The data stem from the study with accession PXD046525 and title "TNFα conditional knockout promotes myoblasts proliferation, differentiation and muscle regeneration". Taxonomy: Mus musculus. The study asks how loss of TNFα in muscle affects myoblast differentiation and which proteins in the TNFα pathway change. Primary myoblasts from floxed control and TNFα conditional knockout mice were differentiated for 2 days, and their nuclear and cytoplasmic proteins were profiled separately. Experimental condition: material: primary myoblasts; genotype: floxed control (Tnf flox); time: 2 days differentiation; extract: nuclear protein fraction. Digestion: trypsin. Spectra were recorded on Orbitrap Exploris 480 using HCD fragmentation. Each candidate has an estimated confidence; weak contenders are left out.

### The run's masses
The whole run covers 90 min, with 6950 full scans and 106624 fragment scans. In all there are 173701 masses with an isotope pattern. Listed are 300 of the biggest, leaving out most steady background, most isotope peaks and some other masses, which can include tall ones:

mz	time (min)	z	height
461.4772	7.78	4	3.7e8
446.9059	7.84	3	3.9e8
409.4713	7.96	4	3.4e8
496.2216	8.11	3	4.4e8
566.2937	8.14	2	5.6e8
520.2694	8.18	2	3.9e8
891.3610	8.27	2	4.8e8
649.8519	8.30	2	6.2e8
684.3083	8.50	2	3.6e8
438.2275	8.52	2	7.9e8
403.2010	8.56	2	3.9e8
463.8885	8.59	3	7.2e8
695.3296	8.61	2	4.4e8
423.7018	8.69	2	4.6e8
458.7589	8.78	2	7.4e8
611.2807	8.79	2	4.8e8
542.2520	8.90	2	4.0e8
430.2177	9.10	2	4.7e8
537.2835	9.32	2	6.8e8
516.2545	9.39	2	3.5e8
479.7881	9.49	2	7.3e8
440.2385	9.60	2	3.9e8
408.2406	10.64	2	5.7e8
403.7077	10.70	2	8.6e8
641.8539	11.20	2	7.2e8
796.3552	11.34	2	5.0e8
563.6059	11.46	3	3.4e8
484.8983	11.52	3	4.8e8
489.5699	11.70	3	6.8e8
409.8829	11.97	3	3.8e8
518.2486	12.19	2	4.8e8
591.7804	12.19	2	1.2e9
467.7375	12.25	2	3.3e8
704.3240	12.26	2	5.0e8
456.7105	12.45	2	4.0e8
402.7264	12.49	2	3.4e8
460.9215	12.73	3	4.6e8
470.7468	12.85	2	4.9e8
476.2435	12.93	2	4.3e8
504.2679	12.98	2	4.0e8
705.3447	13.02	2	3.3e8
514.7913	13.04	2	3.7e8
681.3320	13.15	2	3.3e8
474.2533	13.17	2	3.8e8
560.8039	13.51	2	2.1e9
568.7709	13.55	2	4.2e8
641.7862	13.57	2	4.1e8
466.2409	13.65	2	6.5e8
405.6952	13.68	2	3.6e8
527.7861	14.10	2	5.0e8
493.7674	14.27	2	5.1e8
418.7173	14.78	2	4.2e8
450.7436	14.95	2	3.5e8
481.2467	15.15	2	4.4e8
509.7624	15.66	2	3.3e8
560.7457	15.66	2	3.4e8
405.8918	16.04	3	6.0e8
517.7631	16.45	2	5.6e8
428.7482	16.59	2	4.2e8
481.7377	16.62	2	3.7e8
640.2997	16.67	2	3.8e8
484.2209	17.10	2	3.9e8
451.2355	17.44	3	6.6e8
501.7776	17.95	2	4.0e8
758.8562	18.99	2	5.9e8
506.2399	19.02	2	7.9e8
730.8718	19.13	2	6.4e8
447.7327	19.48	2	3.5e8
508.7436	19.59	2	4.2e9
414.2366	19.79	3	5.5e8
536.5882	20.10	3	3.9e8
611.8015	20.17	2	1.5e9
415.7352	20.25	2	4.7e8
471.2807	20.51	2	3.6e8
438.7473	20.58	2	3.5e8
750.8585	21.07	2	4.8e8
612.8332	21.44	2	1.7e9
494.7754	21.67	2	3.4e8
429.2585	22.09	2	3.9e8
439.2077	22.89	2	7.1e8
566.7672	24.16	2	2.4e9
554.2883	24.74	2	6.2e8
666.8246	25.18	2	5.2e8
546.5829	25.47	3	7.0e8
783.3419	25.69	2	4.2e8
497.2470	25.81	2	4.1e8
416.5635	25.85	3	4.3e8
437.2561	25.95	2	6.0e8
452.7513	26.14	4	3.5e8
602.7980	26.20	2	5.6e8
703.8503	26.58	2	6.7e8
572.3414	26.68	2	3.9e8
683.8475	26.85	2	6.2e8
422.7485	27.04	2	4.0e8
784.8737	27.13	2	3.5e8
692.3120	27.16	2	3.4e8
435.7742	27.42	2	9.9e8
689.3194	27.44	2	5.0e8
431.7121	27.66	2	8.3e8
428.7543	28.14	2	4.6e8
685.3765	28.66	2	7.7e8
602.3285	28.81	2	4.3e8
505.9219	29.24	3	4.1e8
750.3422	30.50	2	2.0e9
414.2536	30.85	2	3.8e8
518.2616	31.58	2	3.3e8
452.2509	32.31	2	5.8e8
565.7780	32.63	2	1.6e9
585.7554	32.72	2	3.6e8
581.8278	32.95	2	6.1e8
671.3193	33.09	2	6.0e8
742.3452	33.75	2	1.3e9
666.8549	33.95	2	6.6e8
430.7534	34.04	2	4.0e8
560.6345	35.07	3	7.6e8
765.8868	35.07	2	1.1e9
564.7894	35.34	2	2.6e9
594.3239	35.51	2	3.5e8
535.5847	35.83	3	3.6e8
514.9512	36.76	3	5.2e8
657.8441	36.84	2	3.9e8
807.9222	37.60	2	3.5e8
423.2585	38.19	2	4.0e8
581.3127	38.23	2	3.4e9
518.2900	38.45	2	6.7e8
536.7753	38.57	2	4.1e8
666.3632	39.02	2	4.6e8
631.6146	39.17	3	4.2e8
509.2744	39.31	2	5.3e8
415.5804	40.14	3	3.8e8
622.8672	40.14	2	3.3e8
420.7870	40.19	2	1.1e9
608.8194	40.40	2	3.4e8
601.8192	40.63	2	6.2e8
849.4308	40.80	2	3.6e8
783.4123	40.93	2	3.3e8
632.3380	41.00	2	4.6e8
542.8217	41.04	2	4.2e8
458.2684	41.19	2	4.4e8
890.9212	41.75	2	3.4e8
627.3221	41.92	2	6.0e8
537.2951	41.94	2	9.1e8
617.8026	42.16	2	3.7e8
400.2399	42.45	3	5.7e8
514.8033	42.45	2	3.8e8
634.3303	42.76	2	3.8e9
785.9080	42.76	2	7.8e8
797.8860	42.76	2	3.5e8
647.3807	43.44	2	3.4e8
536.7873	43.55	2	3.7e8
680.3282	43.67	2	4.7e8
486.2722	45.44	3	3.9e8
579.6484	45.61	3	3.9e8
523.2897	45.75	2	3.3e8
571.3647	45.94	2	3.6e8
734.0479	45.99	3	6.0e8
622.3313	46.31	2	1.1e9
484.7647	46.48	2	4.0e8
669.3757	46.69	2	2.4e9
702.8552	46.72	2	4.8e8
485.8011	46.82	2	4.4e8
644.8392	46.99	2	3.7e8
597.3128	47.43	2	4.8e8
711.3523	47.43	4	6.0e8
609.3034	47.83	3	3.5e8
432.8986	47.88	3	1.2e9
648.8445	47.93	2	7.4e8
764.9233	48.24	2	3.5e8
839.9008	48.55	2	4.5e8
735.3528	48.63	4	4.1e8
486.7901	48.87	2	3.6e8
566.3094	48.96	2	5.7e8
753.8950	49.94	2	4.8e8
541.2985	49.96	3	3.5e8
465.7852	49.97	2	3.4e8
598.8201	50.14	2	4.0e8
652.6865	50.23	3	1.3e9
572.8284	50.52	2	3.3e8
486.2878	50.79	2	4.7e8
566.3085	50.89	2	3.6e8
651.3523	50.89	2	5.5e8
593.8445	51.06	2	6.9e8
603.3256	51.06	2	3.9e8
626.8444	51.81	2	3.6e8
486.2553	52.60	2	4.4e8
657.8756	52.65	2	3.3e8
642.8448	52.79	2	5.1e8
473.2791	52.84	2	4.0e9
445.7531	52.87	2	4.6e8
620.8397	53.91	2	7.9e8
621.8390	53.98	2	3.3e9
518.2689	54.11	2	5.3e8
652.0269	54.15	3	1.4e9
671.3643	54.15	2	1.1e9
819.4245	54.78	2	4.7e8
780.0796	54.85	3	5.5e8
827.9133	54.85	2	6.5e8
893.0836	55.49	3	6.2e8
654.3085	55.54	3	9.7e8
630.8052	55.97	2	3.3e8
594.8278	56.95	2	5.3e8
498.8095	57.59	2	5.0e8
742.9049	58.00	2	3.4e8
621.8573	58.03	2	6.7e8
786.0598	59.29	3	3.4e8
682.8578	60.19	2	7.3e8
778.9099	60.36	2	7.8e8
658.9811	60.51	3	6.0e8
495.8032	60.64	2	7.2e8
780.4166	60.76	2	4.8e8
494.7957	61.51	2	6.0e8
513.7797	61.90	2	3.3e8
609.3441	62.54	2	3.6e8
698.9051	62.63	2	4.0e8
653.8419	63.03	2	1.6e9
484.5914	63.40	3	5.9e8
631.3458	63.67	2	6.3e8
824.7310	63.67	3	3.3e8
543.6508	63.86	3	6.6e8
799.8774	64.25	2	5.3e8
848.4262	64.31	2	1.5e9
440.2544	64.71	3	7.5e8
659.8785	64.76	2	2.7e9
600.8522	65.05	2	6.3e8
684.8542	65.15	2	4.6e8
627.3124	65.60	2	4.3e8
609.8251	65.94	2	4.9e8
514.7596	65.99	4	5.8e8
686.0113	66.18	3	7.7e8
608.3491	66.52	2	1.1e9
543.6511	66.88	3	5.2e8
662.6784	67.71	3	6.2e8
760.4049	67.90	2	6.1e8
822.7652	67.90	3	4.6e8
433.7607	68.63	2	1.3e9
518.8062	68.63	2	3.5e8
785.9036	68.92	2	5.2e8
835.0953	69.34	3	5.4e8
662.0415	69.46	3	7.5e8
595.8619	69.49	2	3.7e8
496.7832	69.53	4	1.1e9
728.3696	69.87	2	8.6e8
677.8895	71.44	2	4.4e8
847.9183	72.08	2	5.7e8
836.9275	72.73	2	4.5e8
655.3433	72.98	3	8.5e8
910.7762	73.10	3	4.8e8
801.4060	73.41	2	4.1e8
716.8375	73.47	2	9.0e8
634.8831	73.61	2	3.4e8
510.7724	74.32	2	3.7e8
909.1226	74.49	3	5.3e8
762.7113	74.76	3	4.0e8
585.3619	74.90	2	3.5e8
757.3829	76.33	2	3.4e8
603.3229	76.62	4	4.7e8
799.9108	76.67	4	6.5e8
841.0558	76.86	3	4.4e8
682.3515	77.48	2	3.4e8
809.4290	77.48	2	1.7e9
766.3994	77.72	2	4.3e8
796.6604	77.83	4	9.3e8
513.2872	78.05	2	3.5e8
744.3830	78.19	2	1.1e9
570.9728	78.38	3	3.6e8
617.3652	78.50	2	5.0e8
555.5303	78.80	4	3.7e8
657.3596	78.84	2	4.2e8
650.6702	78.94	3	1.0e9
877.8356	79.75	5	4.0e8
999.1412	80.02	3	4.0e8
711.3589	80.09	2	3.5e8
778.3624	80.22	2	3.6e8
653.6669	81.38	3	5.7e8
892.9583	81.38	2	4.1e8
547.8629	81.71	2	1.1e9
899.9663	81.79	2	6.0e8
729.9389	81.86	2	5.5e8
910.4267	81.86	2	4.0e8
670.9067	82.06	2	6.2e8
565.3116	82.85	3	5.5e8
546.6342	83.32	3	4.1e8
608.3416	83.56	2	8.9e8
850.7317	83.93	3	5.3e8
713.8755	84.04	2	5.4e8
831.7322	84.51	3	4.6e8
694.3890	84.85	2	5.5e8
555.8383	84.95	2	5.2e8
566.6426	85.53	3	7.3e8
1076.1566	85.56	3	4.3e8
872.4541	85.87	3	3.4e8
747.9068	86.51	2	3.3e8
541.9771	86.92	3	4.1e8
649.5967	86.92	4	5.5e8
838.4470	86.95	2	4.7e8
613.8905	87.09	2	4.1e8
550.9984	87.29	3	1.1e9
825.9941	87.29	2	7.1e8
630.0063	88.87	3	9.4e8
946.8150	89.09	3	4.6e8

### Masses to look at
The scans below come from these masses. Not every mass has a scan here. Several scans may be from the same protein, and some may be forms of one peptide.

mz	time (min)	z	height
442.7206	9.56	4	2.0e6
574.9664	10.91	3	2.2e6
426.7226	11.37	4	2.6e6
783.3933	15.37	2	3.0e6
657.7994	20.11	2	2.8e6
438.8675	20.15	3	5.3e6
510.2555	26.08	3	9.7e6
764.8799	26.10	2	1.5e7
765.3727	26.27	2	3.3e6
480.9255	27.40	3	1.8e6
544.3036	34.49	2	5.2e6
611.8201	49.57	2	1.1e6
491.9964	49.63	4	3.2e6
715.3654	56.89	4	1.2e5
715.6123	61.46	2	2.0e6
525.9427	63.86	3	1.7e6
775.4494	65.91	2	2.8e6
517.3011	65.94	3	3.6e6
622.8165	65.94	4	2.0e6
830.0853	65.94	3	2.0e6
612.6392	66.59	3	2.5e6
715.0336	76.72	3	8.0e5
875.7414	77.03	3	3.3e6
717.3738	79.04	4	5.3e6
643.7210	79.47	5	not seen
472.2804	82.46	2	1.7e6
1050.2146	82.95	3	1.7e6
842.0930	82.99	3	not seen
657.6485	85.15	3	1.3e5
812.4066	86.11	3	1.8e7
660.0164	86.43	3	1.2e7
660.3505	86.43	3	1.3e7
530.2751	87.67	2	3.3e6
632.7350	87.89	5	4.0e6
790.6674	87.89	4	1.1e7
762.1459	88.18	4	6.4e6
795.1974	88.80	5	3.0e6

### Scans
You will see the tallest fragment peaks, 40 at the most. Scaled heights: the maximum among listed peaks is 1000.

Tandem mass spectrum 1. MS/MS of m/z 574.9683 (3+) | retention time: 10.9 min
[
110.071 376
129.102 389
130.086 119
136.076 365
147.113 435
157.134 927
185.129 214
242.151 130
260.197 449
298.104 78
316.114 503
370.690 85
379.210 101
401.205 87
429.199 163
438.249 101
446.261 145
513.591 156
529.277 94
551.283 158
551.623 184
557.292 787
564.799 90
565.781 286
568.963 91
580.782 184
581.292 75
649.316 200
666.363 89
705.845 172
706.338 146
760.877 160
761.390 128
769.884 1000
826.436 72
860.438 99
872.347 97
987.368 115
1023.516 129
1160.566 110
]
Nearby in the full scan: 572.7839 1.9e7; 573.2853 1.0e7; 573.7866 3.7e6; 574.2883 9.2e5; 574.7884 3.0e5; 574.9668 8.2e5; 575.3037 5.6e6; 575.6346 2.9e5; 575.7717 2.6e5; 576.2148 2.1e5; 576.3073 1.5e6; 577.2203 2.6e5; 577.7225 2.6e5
Potential peptides:
  ALGALHHYGHVEGPHK: 99%
Fragment annotation:
769.884,y14++
157.134,a2
147.113,y1
129.102,y1-H2O
110.071,immonium H
136.076,immonium Y
185.129,b2
649.316,y11++
580.782,y10++
705.845,y12++
760.877,y14-H2O++
513.591,y14+++
242.151,b3
1023.516,y9
761.390,y14-NH3++
130.086,y1-NH3
1160.566,y10
438.249,y4
379.210,internal GALH
860.438,y8
529.277,b10++
568.963,p-H2O+++
666.363,y6
826.436,y15++

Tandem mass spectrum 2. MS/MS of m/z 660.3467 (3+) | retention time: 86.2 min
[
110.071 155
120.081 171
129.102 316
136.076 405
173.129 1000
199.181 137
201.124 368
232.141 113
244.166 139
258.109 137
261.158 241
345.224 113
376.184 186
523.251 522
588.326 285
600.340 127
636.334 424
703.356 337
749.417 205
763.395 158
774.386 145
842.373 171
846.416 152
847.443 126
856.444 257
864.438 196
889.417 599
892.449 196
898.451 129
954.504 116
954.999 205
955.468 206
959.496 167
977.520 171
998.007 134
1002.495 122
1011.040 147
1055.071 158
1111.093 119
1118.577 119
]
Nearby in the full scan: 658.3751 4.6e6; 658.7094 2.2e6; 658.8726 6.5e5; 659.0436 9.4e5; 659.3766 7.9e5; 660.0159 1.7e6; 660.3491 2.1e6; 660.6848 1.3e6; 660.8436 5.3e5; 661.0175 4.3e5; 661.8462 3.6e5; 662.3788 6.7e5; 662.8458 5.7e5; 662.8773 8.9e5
Potential peptides:
  EALGHWLGLLN(+0.98)ADGWIGR: 90%
Fragment annotation:
889.417,y8
703.356,y6
588.326,y5
864.438,b8
977.520,b9
110.071,immonium H
774.386,y7
1002.495,y9
345.224,y3
232.141,y2

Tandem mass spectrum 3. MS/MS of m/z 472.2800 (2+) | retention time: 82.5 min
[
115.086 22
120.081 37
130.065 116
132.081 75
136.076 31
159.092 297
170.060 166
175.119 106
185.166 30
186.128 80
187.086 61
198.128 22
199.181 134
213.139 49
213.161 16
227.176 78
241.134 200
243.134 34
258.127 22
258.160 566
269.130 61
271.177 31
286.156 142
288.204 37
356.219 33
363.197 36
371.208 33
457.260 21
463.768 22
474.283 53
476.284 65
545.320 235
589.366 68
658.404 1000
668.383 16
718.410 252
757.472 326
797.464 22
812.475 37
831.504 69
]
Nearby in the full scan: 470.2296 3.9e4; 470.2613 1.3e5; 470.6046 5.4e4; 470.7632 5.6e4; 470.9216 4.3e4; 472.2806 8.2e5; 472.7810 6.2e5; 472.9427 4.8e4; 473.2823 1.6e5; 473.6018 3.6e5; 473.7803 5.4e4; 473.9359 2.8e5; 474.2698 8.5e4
Potential peptides:
  WVLAWLR: 99%
Fragment annotation:
658.404,y5
258.160,a2
757.472,y6
159.092,immonium W
545.320,y4
286.156,b2
175.119,y1
474.283,y3
288.204,y2
371.208,internal LAW
271.177,y2-NH3
185.166,internal VL-CO
463.768,p-NH3++
457.260,y3-NH3
213.161,internal VL

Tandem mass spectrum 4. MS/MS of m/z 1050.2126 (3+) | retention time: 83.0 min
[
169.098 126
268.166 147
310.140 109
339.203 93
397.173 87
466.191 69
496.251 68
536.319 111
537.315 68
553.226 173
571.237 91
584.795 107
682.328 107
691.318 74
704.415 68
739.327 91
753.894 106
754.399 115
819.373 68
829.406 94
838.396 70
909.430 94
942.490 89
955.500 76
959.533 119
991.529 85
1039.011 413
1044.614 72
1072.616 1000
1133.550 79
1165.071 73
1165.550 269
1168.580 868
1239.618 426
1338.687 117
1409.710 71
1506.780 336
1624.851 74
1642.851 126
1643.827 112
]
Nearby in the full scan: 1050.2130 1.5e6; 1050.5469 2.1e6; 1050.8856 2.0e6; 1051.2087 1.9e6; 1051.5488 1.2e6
Potential peptides:
  ALTLHPAPSALPPDSSSPAVAPELFWGTYR: 90%
Fragment annotation:
1072.616,b11
1168.580,y9
1239.618,y10
1039.011,y19++
1506.780,y13
268.166,b3-H2O
169.098,internal PA
1642.851,b17
959.533,b10
1338.687,y11
754.399,y13++ 13C
536.319,b5
310.140,internal PPD
584.795,y9++
682.328,y5
753.894,y13++
829.406,y6
339.203,internal PAVA
571.237,internal PPDSSS
942.490,y7
397.173,internal PPDS
955.500,b20++
1624.851,b17-H2O
1409.710,y12
496.251,y4
704.415,b7

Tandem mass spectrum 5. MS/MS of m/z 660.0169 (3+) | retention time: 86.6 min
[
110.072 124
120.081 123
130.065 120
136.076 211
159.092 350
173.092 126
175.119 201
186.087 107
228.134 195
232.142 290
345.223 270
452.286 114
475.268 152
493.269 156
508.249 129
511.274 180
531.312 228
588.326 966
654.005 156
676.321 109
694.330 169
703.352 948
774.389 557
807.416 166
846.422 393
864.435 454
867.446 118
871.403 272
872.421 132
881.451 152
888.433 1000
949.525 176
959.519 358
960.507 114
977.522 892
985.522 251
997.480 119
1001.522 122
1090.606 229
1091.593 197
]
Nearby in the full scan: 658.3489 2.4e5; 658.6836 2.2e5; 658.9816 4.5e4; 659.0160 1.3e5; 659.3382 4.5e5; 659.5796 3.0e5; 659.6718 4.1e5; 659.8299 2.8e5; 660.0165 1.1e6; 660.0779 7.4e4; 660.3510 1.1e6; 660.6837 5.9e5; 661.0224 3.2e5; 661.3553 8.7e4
Compared with scan 2, the neutral mass is about 0.99 Da lighter. The peaks in common include that scan's b8, b9, y2, y3, y5, y6 and y7. Moved by the same mass: scan 2's y8 to 888.433, y9 to 1001.522.
Potential peptides:
  EALGHWLGLLNADGWIGR: 99%
Fragment annotation:
888.433,y8
588.326,y5
703.352,y6
977.522,b9
774.389,y7
864.435,b8
846.422,b8-H2O
959.519,b9-H2O
159.092,immonium W
232.142,y2
871.403,y8-NH3
345.223,y3
1090.606,b10
175.119,y1
228.134,internal LN
949.525,a9
694.330,b6
807.416,b7
654.005,p-H2O+++
508.249,b5
173.092,a2
110.072,immonium H
1001.522,y9
676.321,b6-H2O
186.087,internal NA

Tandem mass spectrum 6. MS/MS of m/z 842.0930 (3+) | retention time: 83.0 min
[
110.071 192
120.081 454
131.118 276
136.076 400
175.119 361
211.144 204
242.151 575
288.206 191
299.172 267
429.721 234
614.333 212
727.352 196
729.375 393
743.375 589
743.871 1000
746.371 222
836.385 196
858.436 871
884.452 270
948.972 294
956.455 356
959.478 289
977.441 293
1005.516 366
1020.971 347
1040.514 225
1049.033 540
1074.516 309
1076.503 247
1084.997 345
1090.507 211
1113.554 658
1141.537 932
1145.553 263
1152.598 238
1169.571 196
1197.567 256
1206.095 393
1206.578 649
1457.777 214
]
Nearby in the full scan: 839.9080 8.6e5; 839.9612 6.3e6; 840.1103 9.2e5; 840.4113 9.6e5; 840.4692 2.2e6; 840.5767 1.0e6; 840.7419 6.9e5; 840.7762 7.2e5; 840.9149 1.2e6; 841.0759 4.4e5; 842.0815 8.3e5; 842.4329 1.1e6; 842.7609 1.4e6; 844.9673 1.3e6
Potential peptides:
  IGQESLEFILVQADTPSSPSIDR and a sodium ion in place of a proton (+21.982 Da), position not fixed by the fragments: 90%
Fragment annotation:
858.436,y8
1113.554,y20++
1049.033,y19++
120.081,immonium F
1206.095,y22++
1005.516,y18++
175.119,y1
1074.516,y10
948.972,y17++
959.478,y9
299.172,b3
1145.553,y11
1152.598,b10
429.721,y8++
1040.514,y19-NH3++

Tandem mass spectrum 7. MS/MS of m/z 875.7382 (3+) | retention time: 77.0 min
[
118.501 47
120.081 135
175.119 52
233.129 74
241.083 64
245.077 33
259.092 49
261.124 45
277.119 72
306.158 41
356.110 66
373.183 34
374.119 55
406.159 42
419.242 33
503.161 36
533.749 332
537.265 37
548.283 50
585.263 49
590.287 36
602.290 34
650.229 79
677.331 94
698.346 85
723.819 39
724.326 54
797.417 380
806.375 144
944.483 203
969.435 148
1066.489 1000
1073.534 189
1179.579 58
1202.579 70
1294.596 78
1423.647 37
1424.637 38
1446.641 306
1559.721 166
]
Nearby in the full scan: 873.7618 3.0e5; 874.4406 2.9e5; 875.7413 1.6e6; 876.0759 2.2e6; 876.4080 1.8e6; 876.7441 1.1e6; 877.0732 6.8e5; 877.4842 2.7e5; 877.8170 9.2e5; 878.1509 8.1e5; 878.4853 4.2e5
Potential peptides:
  SERPDLVFEEEDLPYEEEIMR: 99%
Fragment annotation:
1066.489,y8
797.417,b7
533.749,y8++
1446.641,b12
944.483,b8
1073.534,b9
1559.721,b13
969.435,y7
806.375,y6
120.081,immonium F
677.331,y5
698.346,b6
1294.596,y10
233.129,internal PY-CO
277.119,internal FE
1202.579,b10
356.110,internal EED-H2O
241.083,internal EE-H2O
1179.579,y9
374.119,internal EED
724.326,b12++ 13C
175.119,y1
548.283,y4
259.092,internal EE
585.263,b5
261.124,internal PY
406.159,internal FEE
306.158,y2
723.819,b12++
537.265,b9++
1423.647,y11
503.161,internal EEED
590.287,y9++
373.183,b3
419.242,y3
245.077,internal ED

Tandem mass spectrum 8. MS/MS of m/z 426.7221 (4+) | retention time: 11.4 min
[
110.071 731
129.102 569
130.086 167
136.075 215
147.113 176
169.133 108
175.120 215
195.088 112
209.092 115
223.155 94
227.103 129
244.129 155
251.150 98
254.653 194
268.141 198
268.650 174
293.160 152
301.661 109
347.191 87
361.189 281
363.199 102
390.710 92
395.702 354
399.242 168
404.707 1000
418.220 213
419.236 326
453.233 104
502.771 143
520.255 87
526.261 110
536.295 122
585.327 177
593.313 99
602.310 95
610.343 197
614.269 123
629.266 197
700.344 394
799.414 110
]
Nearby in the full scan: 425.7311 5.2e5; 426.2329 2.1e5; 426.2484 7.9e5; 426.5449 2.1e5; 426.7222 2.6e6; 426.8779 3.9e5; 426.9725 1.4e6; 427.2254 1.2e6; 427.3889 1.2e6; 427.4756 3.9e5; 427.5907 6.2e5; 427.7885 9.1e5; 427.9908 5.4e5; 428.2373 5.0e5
Potential peptides:
  RELHGQSPVVT(-18.01)PC(+57.02)NK: 85%
  other: 15%
Fragment annotation:
404.707,b7++
110.071,immonium H
129.102,y1-H2O
700.344,y6
395.702,b7-H2O++
361.189,b6++
268.141,b2-H2O
147.113,y1
268.650,b4++
130.086,y1-NH3
244.129,y2-NH3
502.771,b9++
536.295,b4
195.088,internal HG
799.414,y7
453.233,b8++
593.313,b5
251.150,internal LH
223.155,internal LH-CO

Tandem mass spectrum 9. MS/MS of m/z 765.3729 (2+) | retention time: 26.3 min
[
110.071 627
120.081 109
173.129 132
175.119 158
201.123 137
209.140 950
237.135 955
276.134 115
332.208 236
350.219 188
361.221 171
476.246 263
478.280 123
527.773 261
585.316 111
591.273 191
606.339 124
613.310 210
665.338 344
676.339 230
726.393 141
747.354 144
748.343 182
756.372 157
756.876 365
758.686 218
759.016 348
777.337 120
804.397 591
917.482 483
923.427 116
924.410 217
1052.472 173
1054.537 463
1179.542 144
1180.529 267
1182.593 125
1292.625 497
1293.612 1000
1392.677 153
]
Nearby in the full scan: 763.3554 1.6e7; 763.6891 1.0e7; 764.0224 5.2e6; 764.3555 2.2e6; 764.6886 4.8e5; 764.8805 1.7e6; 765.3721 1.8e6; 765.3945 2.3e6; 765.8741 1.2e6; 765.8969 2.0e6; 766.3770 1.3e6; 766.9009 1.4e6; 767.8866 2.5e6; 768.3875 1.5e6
Potential peptides:
  HVLQQFADN(+0.98)DVSR: 99%
Fragment annotation:
1293.612,y11
237.135,b2
209.140,a2
110.071,immonium H
1180.529,y10
476.246,y4
332.208,b3-H2O
924.410,y8
591.273,y5
350.219,b3
1052.472,y9
361.221,y3
175.119,y1
756.372,p-H2O++
1392.677,y12
606.339,b5
478.280,b4
777.337,y7
276.134,internal QF
120.081,immonium F

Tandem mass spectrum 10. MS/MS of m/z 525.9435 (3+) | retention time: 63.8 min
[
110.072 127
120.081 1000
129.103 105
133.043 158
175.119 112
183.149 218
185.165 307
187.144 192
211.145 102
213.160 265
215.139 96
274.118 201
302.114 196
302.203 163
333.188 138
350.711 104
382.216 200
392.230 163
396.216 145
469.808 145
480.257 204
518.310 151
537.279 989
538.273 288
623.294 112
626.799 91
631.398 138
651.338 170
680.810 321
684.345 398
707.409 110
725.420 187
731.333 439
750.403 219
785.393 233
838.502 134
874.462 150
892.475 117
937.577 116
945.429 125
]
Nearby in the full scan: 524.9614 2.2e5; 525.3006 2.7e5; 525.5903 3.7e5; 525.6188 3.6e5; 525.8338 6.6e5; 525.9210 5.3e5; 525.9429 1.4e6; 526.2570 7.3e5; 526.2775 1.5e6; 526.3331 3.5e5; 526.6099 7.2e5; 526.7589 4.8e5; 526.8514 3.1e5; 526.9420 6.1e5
Potential peptides:
  PILHGLC(+57.02)TFGFSAR: 99%
Fragment annotation:
120.081,immonium F
537.279,y5
684.345,y6
785.393,y7
183.149,a2
480.257,y4
133.043,immonium C(cam)
518.310,b5
874.462,b8-H2O
396.216,b7++
333.188,y3
631.398,b6
110.072,immonium H
945.429,y8
892.475,b8
175.119,y1
211.145,b2
626.799,y11++

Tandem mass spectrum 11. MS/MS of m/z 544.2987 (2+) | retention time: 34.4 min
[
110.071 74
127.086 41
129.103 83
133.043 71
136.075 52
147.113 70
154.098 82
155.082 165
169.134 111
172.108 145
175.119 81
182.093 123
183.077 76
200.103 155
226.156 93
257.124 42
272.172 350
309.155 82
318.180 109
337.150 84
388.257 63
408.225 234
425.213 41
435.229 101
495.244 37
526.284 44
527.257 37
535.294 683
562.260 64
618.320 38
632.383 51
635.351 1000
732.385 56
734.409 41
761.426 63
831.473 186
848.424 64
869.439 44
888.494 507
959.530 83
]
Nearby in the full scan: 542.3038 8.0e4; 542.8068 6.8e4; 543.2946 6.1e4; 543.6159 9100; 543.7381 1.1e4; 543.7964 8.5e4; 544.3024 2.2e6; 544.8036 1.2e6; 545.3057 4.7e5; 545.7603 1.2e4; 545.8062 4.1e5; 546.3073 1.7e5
Potential peptides:
  QAGPVPLSYR: 99%
Fragment annotation:
635.351,y5
535.294,p-H2O++
888.494,y8
831.473,y7
155.082,internal GP
200.103,b2
172.108,a2
182.093,b2-H2O
318.180,y5++
337.150,b4-NH3
959.530,y9
175.119,y1
183.077,b2-NH3
136.075,immonium Y
257.124,b3
127.086,internal GP-CO
425.213,y3
618.320,y5-NH3

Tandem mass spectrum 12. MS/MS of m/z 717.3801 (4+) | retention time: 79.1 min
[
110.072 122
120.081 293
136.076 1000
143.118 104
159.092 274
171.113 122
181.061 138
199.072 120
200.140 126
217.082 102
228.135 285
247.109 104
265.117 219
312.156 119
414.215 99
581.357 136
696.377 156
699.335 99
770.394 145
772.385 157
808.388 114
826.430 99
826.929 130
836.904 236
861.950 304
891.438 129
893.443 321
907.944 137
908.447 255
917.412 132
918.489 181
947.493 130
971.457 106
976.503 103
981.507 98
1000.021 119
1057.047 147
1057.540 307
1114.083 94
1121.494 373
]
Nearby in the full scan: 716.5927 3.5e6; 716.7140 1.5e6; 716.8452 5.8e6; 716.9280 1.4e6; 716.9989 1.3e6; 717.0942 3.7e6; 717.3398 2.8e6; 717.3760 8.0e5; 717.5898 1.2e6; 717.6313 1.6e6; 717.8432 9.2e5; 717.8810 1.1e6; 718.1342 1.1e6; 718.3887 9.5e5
Potential peptides:
  GAVWLNINYLALGALHHYGHVEGPHK: 90%
Fragment annotation:
136.076,immonium Y
1057.540,y19++ 13C
861.950,y16++
228.135,b3
159.092,immonium W
918.489,y17++
1057.047,y19++
826.929,y15++ 13C
200.140,a3
110.072,immonium H
1000.021,y18++
826.430,y15++
414.215,b4

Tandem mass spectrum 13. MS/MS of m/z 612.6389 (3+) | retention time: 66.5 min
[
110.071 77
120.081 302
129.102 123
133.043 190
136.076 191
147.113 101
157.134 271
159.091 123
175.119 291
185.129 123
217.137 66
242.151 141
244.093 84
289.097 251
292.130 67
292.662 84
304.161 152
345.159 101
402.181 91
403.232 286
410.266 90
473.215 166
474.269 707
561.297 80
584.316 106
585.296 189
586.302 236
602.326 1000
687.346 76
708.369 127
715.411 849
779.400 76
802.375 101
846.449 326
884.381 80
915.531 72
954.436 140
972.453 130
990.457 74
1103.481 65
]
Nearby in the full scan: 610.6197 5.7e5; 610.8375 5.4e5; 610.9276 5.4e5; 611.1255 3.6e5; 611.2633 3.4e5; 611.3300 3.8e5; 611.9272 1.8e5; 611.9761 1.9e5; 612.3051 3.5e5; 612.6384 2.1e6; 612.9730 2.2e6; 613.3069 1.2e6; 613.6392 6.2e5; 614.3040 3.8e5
Potential peptides:
  ALC(+57.02)QITDSTMLQAVER: 99%
Fragment annotation:
602.326,y5
715.411,y6
474.269,y4
846.449,y7
175.119,y1
403.232,y3
157.134,a2
289.097,internal C(+57.02)Q
586.302,b5
133.043,immonium C(cam)
585.296,y5-NH3
473.215,b4
304.161,y2
242.151,internal QI
972.453,b9-H2O
185.129,b2
584.316,y5-H2O
802.375,b7
345.159,b3
402.181,internal LC(+57.02)Q
292.662,y5-H2O++
687.346,b6
990.457,b9
1103.481,b10-H2O

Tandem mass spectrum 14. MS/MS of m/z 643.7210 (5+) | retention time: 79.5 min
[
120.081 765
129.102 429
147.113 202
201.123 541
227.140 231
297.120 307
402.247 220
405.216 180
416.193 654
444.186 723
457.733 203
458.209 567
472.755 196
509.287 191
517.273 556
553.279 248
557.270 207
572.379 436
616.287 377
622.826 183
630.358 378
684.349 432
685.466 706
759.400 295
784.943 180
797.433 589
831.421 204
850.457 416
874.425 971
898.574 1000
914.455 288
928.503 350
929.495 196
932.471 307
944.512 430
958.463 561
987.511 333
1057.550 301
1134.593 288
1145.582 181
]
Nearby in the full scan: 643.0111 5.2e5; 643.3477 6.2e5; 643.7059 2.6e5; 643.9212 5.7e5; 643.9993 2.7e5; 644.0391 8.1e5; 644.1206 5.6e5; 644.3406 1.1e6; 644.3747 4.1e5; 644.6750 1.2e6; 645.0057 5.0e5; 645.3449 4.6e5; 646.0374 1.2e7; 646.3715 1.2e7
Potential peptides:
  WVNEAQEAASSDNIMVQYHALGLLYHVR: 60%
  LSVEEFFMDLHNFRNMFLQAVKENQK: 15%
  other: 25%
Fragment annotation (best match):
850.457,y14++
784.943,y13++
Probably co-isolated: KNAPC(+57.02)ILFIDEIDAVGR [z=3] - y4 402.247, y5 517.273, y6 630.358, b6 684.349, y7 759.400, b7 797.433, y8 874.425, y9 987.511

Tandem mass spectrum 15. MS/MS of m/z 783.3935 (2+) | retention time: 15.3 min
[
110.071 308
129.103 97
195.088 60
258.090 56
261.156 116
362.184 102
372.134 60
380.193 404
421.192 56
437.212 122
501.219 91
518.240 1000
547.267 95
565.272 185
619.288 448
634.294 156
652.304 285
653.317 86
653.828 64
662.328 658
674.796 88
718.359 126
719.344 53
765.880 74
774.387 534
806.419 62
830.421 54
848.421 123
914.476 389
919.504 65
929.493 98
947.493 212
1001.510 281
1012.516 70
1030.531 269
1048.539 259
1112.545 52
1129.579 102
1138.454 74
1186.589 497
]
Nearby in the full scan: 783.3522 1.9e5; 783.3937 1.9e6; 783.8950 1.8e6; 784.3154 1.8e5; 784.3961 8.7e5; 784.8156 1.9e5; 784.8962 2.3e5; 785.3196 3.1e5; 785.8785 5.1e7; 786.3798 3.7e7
Potential peptides:
  ELHGQSPVVTPC(+57.02)NK: 99%
Fragment annotation:
518.240,y4
662.328,y12++
774.387,p-H2O++
1186.589,y11
619.288,y5
380.193,b3
914.476,y8
110.071,immonium H
652.304,b6
1001.510,y9
1030.531,b10-H2O
1048.539,b10
947.493,b9
565.272,b5
634.294,b6-H2O
718.359,y6
848.421,b8
437.212,b4
261.156,y2
362.184,b3-H2O
1129.579,y10
929.493,b9-H2O
129.103,y1-H2O
547.267,b5-H2O
501.219,y4-NH3
653.317,b12++
919.504,a9
195.088,internal HG
372.134,internal PC(+57.02)N
258.090,internal PC(+57.02)
421.192,y3
830.421,b8-H2O
1112.545,y10-NH3

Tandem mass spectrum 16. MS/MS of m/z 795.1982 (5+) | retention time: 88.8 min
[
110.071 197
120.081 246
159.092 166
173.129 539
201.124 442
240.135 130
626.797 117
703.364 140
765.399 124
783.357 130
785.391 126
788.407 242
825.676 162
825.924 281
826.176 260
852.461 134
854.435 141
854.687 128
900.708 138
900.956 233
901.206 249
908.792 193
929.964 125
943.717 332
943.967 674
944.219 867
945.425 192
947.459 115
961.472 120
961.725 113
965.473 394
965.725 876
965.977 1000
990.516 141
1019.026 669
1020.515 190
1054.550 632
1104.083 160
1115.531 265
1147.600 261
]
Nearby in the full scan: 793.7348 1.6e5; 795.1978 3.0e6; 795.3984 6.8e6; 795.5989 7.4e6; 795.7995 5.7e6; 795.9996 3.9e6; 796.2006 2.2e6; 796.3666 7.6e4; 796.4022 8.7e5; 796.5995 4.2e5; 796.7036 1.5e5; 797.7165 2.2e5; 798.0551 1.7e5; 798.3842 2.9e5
Compared with scan 10, the neutral mass is about 2396.15 Da heavier. The peaks in common include that scan's y7, y8 and y11++.
Potential peptides:
  LSGDWNPLHIDPDFASVAGFEKPILHGLC(+57.02)TFGFSAR: 90%
Fragment annotation:
1019.026,y18++
1054.550,y19++
173.129,a2
201.124,b2
1115.531,y10
1147.600,y21++
120.081,immonium F
788.407,y14++
110.071,immonium H
908.792,y25+++
945.425,y8
159.092,immonium W
1104.083,y20++
990.516,y17++
703.364,y19+++
852.461,y15++
240.135,b3-H2O
785.391,y7
765.399,y21+++
626.797,y11++

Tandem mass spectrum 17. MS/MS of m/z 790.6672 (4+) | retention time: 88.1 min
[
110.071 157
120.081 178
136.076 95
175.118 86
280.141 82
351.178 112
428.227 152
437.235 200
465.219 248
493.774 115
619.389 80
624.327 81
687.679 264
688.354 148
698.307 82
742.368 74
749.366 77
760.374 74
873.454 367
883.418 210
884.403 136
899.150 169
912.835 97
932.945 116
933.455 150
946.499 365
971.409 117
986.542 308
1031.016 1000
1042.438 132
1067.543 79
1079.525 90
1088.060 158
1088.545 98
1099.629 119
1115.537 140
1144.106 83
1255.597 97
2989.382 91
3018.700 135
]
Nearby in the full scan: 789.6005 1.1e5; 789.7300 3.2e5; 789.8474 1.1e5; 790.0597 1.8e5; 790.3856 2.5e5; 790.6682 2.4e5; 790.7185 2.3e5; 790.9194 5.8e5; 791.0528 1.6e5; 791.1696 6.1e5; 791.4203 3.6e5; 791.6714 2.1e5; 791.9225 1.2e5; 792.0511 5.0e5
Potential peptides:
  AAHANPPTLLLPVVHMLEGHDPDDLAFLR: 99%
Fragment annotation:
1031.016,y18++
873.454,b9
946.499,y8
986.542,b10
687.679,y18+++
465.219,b5
883.418,y15++
437.235,b9++
120.081,immonium F
899.150,y24+++
110.071,immonium H
428.227,b9-H2O++
1099.629,b11
932.945,y16++
493.774,b10++
351.178,b4
1255.597,y11
175.118,y1
1144.106,y20++
280.141,b3
619.389,y5
749.366,y13++
760.374,b8
742.368,b8-H2O

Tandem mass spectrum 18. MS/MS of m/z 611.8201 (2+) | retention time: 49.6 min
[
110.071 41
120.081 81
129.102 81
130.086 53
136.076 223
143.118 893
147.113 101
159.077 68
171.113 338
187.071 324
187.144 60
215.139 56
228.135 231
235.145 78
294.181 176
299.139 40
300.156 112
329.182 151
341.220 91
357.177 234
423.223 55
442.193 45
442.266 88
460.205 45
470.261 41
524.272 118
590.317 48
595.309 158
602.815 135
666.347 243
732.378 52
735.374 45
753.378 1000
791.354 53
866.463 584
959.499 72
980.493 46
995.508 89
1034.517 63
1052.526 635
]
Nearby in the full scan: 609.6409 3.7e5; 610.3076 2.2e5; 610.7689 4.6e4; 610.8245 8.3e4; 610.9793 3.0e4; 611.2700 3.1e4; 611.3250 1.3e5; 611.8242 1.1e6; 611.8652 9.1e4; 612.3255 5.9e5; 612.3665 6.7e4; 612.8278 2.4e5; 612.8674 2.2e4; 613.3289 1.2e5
Potential peptides:
  GLGEISAATEFK: 99%
Fragment annotation:
753.378,y7
143.118,a2
1052.526,y10
866.463,y8
171.113,b2
187.071,internal GE
666.347,y6
357.177,b4
228.135,b3
294.181,y2
595.309,y5
329.182,a4
602.815,p-H2O++
524.272,y4
300.156,internal LGE
147.113,y1
995.508,y9
442.266,a5
129.102,y1-H2O
120.081,immonium F
159.077,internal SA
1034.517,y10-H2O
423.223,y3
130.086,y1-NH3
735.374,y7-H2O
470.261,b5

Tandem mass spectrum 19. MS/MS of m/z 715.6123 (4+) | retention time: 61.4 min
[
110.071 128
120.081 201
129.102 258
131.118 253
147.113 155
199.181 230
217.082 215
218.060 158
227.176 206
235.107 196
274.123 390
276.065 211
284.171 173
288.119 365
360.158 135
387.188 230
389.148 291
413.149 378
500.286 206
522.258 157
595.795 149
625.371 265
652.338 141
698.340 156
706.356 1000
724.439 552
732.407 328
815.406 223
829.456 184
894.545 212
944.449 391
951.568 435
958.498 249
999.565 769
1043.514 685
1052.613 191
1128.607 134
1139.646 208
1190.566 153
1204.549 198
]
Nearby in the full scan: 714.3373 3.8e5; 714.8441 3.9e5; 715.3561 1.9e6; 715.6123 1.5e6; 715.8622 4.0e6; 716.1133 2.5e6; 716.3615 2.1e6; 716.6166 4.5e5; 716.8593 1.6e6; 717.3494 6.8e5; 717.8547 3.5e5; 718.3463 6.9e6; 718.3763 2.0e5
Potential peptides:
  IC(+57.02)DFSN(+0.98)ASKPQTIQESTGGIVEVLHK: 80%
  other: 20%
Fragment annotation:
724.439,y6
951.568,y9
274.123,b2
389.148,b3
625.371,y5
129.102,y1-H2O
894.545,y8
1139.646,y11
120.081,immonium F
1052.613,y10
284.171,y2
147.113,y1
110.071,immonium H

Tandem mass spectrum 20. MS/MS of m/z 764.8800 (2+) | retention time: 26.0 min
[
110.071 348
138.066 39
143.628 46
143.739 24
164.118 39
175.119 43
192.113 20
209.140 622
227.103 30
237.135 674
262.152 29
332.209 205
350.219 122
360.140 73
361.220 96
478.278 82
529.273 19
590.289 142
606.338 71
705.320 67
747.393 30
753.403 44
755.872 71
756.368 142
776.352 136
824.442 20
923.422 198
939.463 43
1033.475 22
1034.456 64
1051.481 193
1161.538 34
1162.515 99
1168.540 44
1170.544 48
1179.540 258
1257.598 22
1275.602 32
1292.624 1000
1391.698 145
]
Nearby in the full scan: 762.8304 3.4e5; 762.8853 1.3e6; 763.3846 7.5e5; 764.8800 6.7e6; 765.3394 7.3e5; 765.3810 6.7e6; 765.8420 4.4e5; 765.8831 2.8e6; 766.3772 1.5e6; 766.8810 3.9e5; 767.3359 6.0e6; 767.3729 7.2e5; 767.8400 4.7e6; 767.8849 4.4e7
Against scan 9, the neutral mass is about 0.99 Da lighter. Recurring here: scan 9's b2, b3, b4, b5, y1 and y3. Moved by the same mass: that scan's y5 to 590.289, y7 to 776.352, y8 to 923.422, y9 to 1051.481, y10 to 1179.540.
Potential peptides:
  HVLQQFADNDVSR: 99%
Fragment annotation:
1292.624,y11
237.135,b2
209.140,a2
110.071,immonium H
1179.540,y10
332.209,b3-H2O
923.422,y8
1051.481,y9
1391.698,y12
590.289,y5
756.368,p-NH3++
776.352,y7
350.219,b3
1162.515,y10-NH3
361.220,y3
478.278,b4
755.872,p-H2O++
606.338,b5
705.320,y6
1034.456,y9-NH3
753.403,b6
1168.540,b10
175.119,y1
939.463,b8
1161.538,y10-H2O
1275.602,y11-NH3
262.152,y2
1033.475,y9-H2O
824.442,b7

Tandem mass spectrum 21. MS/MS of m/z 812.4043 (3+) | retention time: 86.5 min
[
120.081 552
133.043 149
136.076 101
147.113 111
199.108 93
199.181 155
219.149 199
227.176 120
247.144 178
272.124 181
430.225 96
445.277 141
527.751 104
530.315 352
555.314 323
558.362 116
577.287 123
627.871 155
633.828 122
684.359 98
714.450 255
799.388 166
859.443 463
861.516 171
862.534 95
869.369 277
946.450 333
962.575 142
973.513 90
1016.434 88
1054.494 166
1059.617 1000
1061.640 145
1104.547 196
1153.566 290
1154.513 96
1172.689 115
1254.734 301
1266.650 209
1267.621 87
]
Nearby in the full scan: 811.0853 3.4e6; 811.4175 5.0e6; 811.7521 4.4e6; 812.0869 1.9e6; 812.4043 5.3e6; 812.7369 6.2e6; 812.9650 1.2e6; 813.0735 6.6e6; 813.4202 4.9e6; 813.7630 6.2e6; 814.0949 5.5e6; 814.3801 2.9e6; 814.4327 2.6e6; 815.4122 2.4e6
Potential peptides:
  FVYEGSADFSC(+57.02)LPTFGVIVAQK: 99%
Fragment annotation:
1059.617,y10
120.081,immonium F
530.315,y10++
869.369,b8
714.450,y7
219.149,a2
247.144,b2
861.516,y8
133.043,immonium C(cam)
962.575,y9
445.277,y4
558.362,y5
1172.689,y11
147.113,y1
136.076,immonium Y
199.108,internal PT
1016.434,b9

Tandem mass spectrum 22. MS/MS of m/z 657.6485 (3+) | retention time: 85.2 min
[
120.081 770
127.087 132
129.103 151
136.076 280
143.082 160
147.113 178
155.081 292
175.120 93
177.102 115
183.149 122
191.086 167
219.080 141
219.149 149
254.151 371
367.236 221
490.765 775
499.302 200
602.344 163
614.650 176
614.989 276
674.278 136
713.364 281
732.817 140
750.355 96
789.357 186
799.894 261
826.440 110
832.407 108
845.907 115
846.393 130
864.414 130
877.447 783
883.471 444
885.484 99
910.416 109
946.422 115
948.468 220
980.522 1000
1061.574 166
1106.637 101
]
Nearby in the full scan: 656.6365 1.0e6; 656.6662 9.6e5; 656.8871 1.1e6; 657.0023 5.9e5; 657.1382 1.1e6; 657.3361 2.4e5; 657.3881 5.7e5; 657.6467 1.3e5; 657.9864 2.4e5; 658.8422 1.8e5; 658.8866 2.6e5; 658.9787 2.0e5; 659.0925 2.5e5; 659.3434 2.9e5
Potential peptides:
  SMMN(+0.98)GGLAEVPGLSFNFAK: 80%
  other: 20%
Fragment annotation:
980.522,y9
490.765,y9++
120.081,immonium F
883.471,y8
254.151,internal VPG
155.081,internal PG
713.364,y6
367.236,internal VPGL
147.113,y1
191.086,a2
1061.574,y10-H2O
129.103,y1-H2O
219.080,b2
127.087,internal PG-CO

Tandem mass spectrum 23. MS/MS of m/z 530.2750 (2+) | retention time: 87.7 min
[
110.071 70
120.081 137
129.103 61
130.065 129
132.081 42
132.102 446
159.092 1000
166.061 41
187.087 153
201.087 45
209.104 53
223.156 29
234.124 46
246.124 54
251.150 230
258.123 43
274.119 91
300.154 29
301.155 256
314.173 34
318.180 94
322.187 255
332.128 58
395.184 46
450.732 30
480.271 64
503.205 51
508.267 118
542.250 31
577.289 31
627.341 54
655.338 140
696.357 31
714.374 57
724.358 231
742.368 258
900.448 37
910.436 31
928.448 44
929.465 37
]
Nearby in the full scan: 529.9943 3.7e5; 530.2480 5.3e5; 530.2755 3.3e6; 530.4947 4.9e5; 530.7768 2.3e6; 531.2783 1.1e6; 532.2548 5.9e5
Potential peptides:
  LHAWFSWL: 99%
Fragment annotation:
159.092,immonium W
132.102,y1
742.368,b6
322.187,b3
724.358,b6-H2O
251.150,b2
655.338,b5
120.081,immonium F
508.267,b4
318.180,y2
274.119,internal SW
110.071,immonium H
480.271,a4
714.374,a6
246.124,internal SW-CO
627.341,a5
209.104,internal HA
395.184,internal HAW
928.448,b7
258.123,internal AW
900.448,a7
542.250,internal HAWF
910.436,b7-H2O
223.156,a2

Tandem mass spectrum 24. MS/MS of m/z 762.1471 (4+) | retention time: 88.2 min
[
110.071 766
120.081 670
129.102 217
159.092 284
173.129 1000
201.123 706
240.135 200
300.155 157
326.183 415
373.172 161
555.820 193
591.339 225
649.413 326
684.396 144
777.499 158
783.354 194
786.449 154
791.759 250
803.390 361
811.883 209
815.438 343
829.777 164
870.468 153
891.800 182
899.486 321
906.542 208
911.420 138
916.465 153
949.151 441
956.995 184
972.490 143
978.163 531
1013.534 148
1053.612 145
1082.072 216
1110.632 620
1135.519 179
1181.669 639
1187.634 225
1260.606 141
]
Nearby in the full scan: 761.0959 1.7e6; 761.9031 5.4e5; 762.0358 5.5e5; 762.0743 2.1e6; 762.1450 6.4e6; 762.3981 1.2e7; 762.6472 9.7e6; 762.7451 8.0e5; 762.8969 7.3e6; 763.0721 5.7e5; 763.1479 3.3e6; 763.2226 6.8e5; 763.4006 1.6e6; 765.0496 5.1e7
Compared with scan 16, this peptide measures about 926.40 Da lighter. Shared peaks include scan 16's b2. Moved by the same mass, divided by the ion's charge: scan 16's y18++ to 555.820 (y10++ here), y19++ to 591.339 (y11++ here), y21++ to 684.396 (y13++ here).
Potential peptides:
  LSGDWNPLHIDPDFASVAGFEKPILHGL: 99%
Fragment annotation:
173.129,a2
110.071,immonium H
201.123,b2
120.081,immonium F
1181.669,y11
1110.632,y10
978.163,y27+++
949.151,y26+++
326.183,y3
899.486,y17++
159.092,immonium W
791.759,y22+++
591.339,y11++
1082.072,y20++
906.542,y8
240.135,b3-H2O
555.820,y10++
956.995,y18++
891.800,y24+++
829.777,y23+++
373.172,b4
777.499,y7
1013.534,y19++
1053.612,y9
684.396,y13++

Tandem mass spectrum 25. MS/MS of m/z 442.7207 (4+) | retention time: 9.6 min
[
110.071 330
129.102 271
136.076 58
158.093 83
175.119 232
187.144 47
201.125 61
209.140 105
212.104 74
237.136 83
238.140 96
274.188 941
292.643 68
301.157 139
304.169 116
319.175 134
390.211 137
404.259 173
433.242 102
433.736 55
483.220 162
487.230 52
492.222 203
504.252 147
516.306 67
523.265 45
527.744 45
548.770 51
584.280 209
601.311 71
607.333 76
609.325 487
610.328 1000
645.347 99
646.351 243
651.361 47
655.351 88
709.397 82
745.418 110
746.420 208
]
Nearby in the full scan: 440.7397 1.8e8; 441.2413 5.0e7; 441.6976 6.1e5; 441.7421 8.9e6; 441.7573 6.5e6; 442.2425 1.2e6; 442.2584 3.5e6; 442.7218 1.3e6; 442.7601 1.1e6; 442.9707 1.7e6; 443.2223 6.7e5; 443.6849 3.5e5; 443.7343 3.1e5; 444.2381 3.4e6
Potential peptides:
  KNNIHC(+57.02)N(+0.98)TIAPNAGSR: 90%
Fragment annotation:
110.071,immonium H
175.119,y1
584.280,b10++
492.222,b8++
483.220,b8-H2O++
504.252,y5
301.157,y6++
390.211,y4
319.175,y3
304.169,b5++
158.093,y1-NH3
607.333,b5
601.311,y6
292.643,y6-NH3++
487.230,y5-NH3
548.770,b9++

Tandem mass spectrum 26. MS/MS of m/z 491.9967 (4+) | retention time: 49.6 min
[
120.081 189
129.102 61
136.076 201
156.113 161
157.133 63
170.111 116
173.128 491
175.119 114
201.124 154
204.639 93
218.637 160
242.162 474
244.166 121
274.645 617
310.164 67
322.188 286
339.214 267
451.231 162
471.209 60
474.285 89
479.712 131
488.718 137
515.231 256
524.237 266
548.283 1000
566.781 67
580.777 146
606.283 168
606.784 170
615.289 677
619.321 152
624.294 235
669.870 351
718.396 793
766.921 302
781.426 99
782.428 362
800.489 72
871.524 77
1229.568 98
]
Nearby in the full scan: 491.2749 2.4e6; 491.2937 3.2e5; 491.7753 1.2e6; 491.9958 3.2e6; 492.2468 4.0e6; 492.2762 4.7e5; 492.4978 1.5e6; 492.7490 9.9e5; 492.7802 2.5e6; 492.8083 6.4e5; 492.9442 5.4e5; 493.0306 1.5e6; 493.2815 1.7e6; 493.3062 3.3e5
Potential peptides:
  EEWHGHVTALSVAPEFR: 99%
Fragment annotation:
548.283,y4
718.396,y6
615.289,b11-H2O++
274.645,y4++
173.128,internal VT-CO
322.188,y2
524.237,b9++
515.231,b9-H2O++
624.294,b11++
120.081,immonium F
451.231,y3
201.124,internal VT
619.321,y5
580.777,b10++
488.718,b8++
479.712,b8-H2O++
175.119,y1
1229.568,b11-H2O
310.164,y5++

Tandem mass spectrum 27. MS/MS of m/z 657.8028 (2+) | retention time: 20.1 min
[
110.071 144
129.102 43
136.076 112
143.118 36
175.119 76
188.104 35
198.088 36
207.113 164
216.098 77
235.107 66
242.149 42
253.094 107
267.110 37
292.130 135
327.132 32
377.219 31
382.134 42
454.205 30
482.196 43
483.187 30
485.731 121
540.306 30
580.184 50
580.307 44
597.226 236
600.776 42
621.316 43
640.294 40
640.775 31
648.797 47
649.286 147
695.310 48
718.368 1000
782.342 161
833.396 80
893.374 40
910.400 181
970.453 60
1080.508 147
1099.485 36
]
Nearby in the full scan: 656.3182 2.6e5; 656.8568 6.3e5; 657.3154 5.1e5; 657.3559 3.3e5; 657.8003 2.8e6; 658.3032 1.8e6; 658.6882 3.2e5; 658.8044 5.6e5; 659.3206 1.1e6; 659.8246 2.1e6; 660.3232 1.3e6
Potential peptides:
  NTEHDPPYWR: 90%
Fragment annotation:
718.368,y5
597.226,b5
649.286,p-NH3++
110.071,immonium H
485.731,y7++
136.076,immonium Y
253.094,internal HD
833.396,y6
216.098,b2
175.119,y1
970.453,y7
648.797,p-H2O++
482.196,b4
621.316,y4
600.776,y9++
382.134,internal EHD
267.110,internal EH
198.088,b2-H2O
188.104,a2
327.132,b3-H2O
454.205,a4
483.187,internal TEHD

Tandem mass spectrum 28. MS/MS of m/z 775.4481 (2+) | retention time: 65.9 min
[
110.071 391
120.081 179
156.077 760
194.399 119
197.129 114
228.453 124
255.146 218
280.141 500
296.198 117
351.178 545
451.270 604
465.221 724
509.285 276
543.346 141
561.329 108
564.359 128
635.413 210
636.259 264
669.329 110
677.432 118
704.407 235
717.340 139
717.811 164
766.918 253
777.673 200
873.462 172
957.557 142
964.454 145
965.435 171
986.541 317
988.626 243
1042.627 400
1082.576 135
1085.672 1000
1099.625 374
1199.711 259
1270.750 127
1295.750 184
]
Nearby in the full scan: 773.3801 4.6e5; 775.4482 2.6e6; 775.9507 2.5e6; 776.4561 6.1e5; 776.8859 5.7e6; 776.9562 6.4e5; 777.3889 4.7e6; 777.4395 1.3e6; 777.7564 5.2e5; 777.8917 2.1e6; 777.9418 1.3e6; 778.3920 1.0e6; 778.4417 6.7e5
Relative to scan 17, this peptide measures about 1609.76 Da lighter. The peaks in common include scan 17's b3, b4, b5, b9, b10 and b11.
Potential peptides:
  AAHANPPTLLLPVVH: 99%
Fragment annotation:
1085.672,y10
156.077,y1
465.221,b5
451.270,y4
351.178,b4
280.141,b3
110.071,immonium H
1099.625,b11
986.541,b10
1199.711,y11
988.626,y9
704.407,y13++
255.146,y2
635.413,internal PPTLLL
1295.750,b13
873.462,b9
543.346,y10++
564.359,y5
1270.750,y12
677.432,y6
296.198,internal PVV
197.129,internal PV

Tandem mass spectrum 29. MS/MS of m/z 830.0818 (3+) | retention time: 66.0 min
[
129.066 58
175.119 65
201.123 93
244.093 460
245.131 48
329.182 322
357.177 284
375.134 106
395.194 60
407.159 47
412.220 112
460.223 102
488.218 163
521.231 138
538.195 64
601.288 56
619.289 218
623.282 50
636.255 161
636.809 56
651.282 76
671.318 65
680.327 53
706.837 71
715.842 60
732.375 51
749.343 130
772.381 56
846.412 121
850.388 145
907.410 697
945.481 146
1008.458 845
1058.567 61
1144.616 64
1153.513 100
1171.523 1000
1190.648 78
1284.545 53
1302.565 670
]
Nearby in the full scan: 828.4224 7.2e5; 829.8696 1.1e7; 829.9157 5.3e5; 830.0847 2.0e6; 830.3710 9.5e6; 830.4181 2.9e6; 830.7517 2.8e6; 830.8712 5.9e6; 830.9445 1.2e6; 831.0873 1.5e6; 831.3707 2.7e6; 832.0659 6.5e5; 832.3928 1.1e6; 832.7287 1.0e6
Potential peptides:
  NKHEMVVYEAASAIVNLPGC(+57.02)SAK: 90%
Fragment annotation:
619.289,y6
945.481,y9
846.412,y8
201.123,y2-NH3
706.837,b13-H2O++
671.318,b12-H2O++
1058.567,y10
715.842,b13++
601.288,b10++
636.809,b11++
772.381,b14++
680.327,b12++
732.375,y7

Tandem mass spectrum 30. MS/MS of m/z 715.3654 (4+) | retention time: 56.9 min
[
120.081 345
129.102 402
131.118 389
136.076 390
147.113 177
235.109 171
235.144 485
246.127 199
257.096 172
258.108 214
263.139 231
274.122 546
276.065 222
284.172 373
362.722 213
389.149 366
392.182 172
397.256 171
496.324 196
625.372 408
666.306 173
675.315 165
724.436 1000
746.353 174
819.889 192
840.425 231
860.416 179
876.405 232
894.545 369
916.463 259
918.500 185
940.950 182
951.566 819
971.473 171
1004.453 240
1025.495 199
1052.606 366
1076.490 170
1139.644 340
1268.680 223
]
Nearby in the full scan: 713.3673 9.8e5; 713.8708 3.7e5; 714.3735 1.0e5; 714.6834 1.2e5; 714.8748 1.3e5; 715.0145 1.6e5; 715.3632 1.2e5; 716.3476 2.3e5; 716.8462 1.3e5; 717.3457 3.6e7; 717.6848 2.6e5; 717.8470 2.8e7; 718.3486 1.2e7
Potential peptides:
  IC(+57.02)DFSNASKPQTIQESTGGIVEVLHK: 99%
Fragment annotation:
724.436,y6
951.566,y9
274.122,b2
625.372,y5
129.102,y1-H2O
284.172,y2
894.545,y8
389.149,b3
1052.606,y10
120.081,immonium F
1139.644,y11
1268.680,y12
276.065,internal C(+57.02)D
258.108,internal QE
362.722,y6++
246.127,a2
496.324,y4
918.500,y17++
860.416,b15++
147.113,y1
666.306,b12-H2O++
235.109,internal FS
397.256,y3
675.315,b12++

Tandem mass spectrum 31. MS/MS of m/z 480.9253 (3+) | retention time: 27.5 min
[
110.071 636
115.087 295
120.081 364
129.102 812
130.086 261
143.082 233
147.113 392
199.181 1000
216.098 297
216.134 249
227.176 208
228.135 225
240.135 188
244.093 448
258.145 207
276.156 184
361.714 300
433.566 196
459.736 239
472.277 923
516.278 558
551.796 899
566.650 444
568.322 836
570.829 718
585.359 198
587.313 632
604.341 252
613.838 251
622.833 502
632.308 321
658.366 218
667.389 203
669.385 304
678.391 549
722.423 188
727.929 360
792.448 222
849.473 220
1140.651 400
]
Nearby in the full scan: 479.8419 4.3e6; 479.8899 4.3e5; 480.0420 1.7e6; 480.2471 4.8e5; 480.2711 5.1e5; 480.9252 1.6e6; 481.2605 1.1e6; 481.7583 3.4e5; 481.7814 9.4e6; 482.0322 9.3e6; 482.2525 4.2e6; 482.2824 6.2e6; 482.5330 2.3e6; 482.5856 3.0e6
Potential peptides:
  AAPAATSGFVGAVGHK: 90%
Fragment annotation:
568.322,y6
129.102,y1-H2O
110.071,immonium H
147.113,y1
120.081,immonium F
115.087,a2
130.086,y1-NH3
143.082,b2
228.135,internal VGA
667.389,y7
433.566,y14+++
240.135,b3

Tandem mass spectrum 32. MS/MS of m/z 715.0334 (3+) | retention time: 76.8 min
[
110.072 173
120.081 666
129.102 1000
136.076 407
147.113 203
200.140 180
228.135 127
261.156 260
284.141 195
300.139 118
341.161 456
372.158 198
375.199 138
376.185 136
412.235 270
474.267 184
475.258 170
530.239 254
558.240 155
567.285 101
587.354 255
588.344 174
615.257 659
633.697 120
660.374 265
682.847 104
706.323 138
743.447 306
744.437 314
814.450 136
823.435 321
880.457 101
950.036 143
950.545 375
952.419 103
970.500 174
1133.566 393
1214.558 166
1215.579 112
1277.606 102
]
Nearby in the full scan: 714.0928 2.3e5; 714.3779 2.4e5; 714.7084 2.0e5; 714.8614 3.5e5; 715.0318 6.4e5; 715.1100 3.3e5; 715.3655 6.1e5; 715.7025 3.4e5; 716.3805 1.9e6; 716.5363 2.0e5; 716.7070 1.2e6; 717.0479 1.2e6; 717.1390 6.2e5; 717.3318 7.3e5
Potential peptides: not identified
A peptide near this m/z would explain some peaks: KDGVFLYFEDNAGVIVNNK [z=3] - y1 147.113, y2 261.156, y3 375.199, y4 474.267, y5 587.354, b6 660.374, b7 823.435, b8 970.500

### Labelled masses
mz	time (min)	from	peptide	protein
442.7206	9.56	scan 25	KNNIHC(+57.02)N(+0.98)TIAPNAGSR	Hsd17b4
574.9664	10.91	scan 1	ALGALHHYGHVEGPHK	Mogs
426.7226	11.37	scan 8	RELHGQSPVVT(-18.01)PC(+57.02)NK	Cpsf6
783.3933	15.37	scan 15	ELHGQSPVVTPC(+57.02)NK	Cpsf6
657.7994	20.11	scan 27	NTEHDPPYWR	Mogs
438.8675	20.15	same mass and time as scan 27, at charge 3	NTEHDPPYWR	Mogs
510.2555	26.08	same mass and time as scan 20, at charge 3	HVLQQFADNDVSR	Hsd17b4
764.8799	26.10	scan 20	HVLQQFADNDVSR	Hsd17b4
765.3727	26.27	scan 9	HVLQQFADN(+0.98)DVSR	Hsd17b4
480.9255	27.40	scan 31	AAPAATSGFVGAVGHK	Hsd17b4
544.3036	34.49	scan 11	QAGPVPLSYR	Mogs
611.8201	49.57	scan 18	GLGEISAATEFK	Ncam1
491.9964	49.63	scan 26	EEWHGHVTALSVAPEFR	Naa20
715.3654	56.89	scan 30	IC(+57.02)DFSNASKPQTIQESTGGIVEVLHK	Hsd17b4
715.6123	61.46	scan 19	IC(+57.02)DFSN(+0.98)ASKPQTIQESTGGIVEVLHK (uncertain)	Hsd17b4, if the peptide is right
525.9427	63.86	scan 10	PILHGLC(+57.02)TFGFSAR	Hsd17b4
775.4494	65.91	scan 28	AAHANPPTLLLPVVH	Mogs
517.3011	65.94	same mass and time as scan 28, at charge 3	AAHANPPTLLLPVVH	Mogs
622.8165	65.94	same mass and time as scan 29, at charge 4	NKHEMVVYEAASAIVNLPGC(+57.02)SAK	Copg1
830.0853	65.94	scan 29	NKHEMVVYEAASAIVNLPGC(+57.02)SAK	Copg1
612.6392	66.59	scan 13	ALC(+57.02)QITDSTMLQAVER	Copg1
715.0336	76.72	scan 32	no label	-
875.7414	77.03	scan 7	SERPDLVFEEEDLPYEEEIMR	Xab2
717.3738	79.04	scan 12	GAVWLNINYLALGALHHYGHVEGPHK	Mogs
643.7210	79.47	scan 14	WVNEAQEAASSDNIMVQYHALGLLYHVR (uncertain)	Copg1, if the peptide is right
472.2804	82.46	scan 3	WVLAWLR	Mogs
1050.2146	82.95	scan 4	ALTLHPAPSALPPDSSSPAVAPELFWGTYR	Mogs
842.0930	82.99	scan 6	IGQESLEFILVQADTPSSPSIDR plus a sodium ion in place of a proton (+21.982 Da), site not determined	Ncam1
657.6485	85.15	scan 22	SMMN(+0.98)GGLAEVPGLSFNFAK (uncertain)	Hsd17b4, if the peptide is right
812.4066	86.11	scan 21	FVYEGSADFSC(+57.02)LPTFGVIVAQK	Hsd17b4
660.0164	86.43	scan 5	EALGHWLGLLNADGWIGR	Mogs
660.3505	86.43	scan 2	EALGHWLGLLN(+0.98)ADGWIGR	Mogs
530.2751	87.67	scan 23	LHAWFSWL	Mogs
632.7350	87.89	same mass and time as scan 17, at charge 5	AAHANPPTLLLPVVHMLEGHDPDDLAFLR	Mogs
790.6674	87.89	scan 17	AAHANPPTLLLPVVHMLEGHDPDDLAFLR	Mogs
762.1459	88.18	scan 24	LSGDWNPLHIDPDFASVAGFEKPILHGL	Hsd17b4
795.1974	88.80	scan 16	LSGDWNPLHIDPDFASVAGFEKPILHGLC(+57.02)TFGFSAR	Hsd17b4

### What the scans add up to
- Scans 1, 2, 3, 4, 5, 11, 12, 17, 23, 27 and 28: 10 peptides of Mannosyl-oligosaccharide glucosidase (Mogs, Q80UM7). These scans cover residues 59-65, 69-98, 466-483, 504-532, 538-545, 549-558 and 739-774 of its 834 residues.
- Scans 6 and 18: 2 peptides of Neural cell adhesion molecule 1 (Ncam1, P13595). These scans cover residues 486-508 and 584-595 of its 1115 residues.
- Scans 8 and 15: 2 peptides of Cleavage and polyadenylation specificity factor subunit 6 (Cpsf6, Q6NVF9). These scans cover residues 147-161 of its 551 residues.
- Scans 9, 10, 16, 20, 21, 24, 25, 30 and 31: 8 peptides of Peroxisomal multifunctional enzyme type 2 (Hsd17b4, P51660). These scans cover residues 184-199, 276-301, 315-330, 362-383 and 506-554 of its 735 residues. Scans 19 and 22 may belong here too.
- Scans 13 and 29: 2 peptides of Coatomer subunit gamma-1 (Copg1, Q9QZE5). These scans cover residues 127-142 and 261-283 of its 874 residues. Scan 14 may belong here too.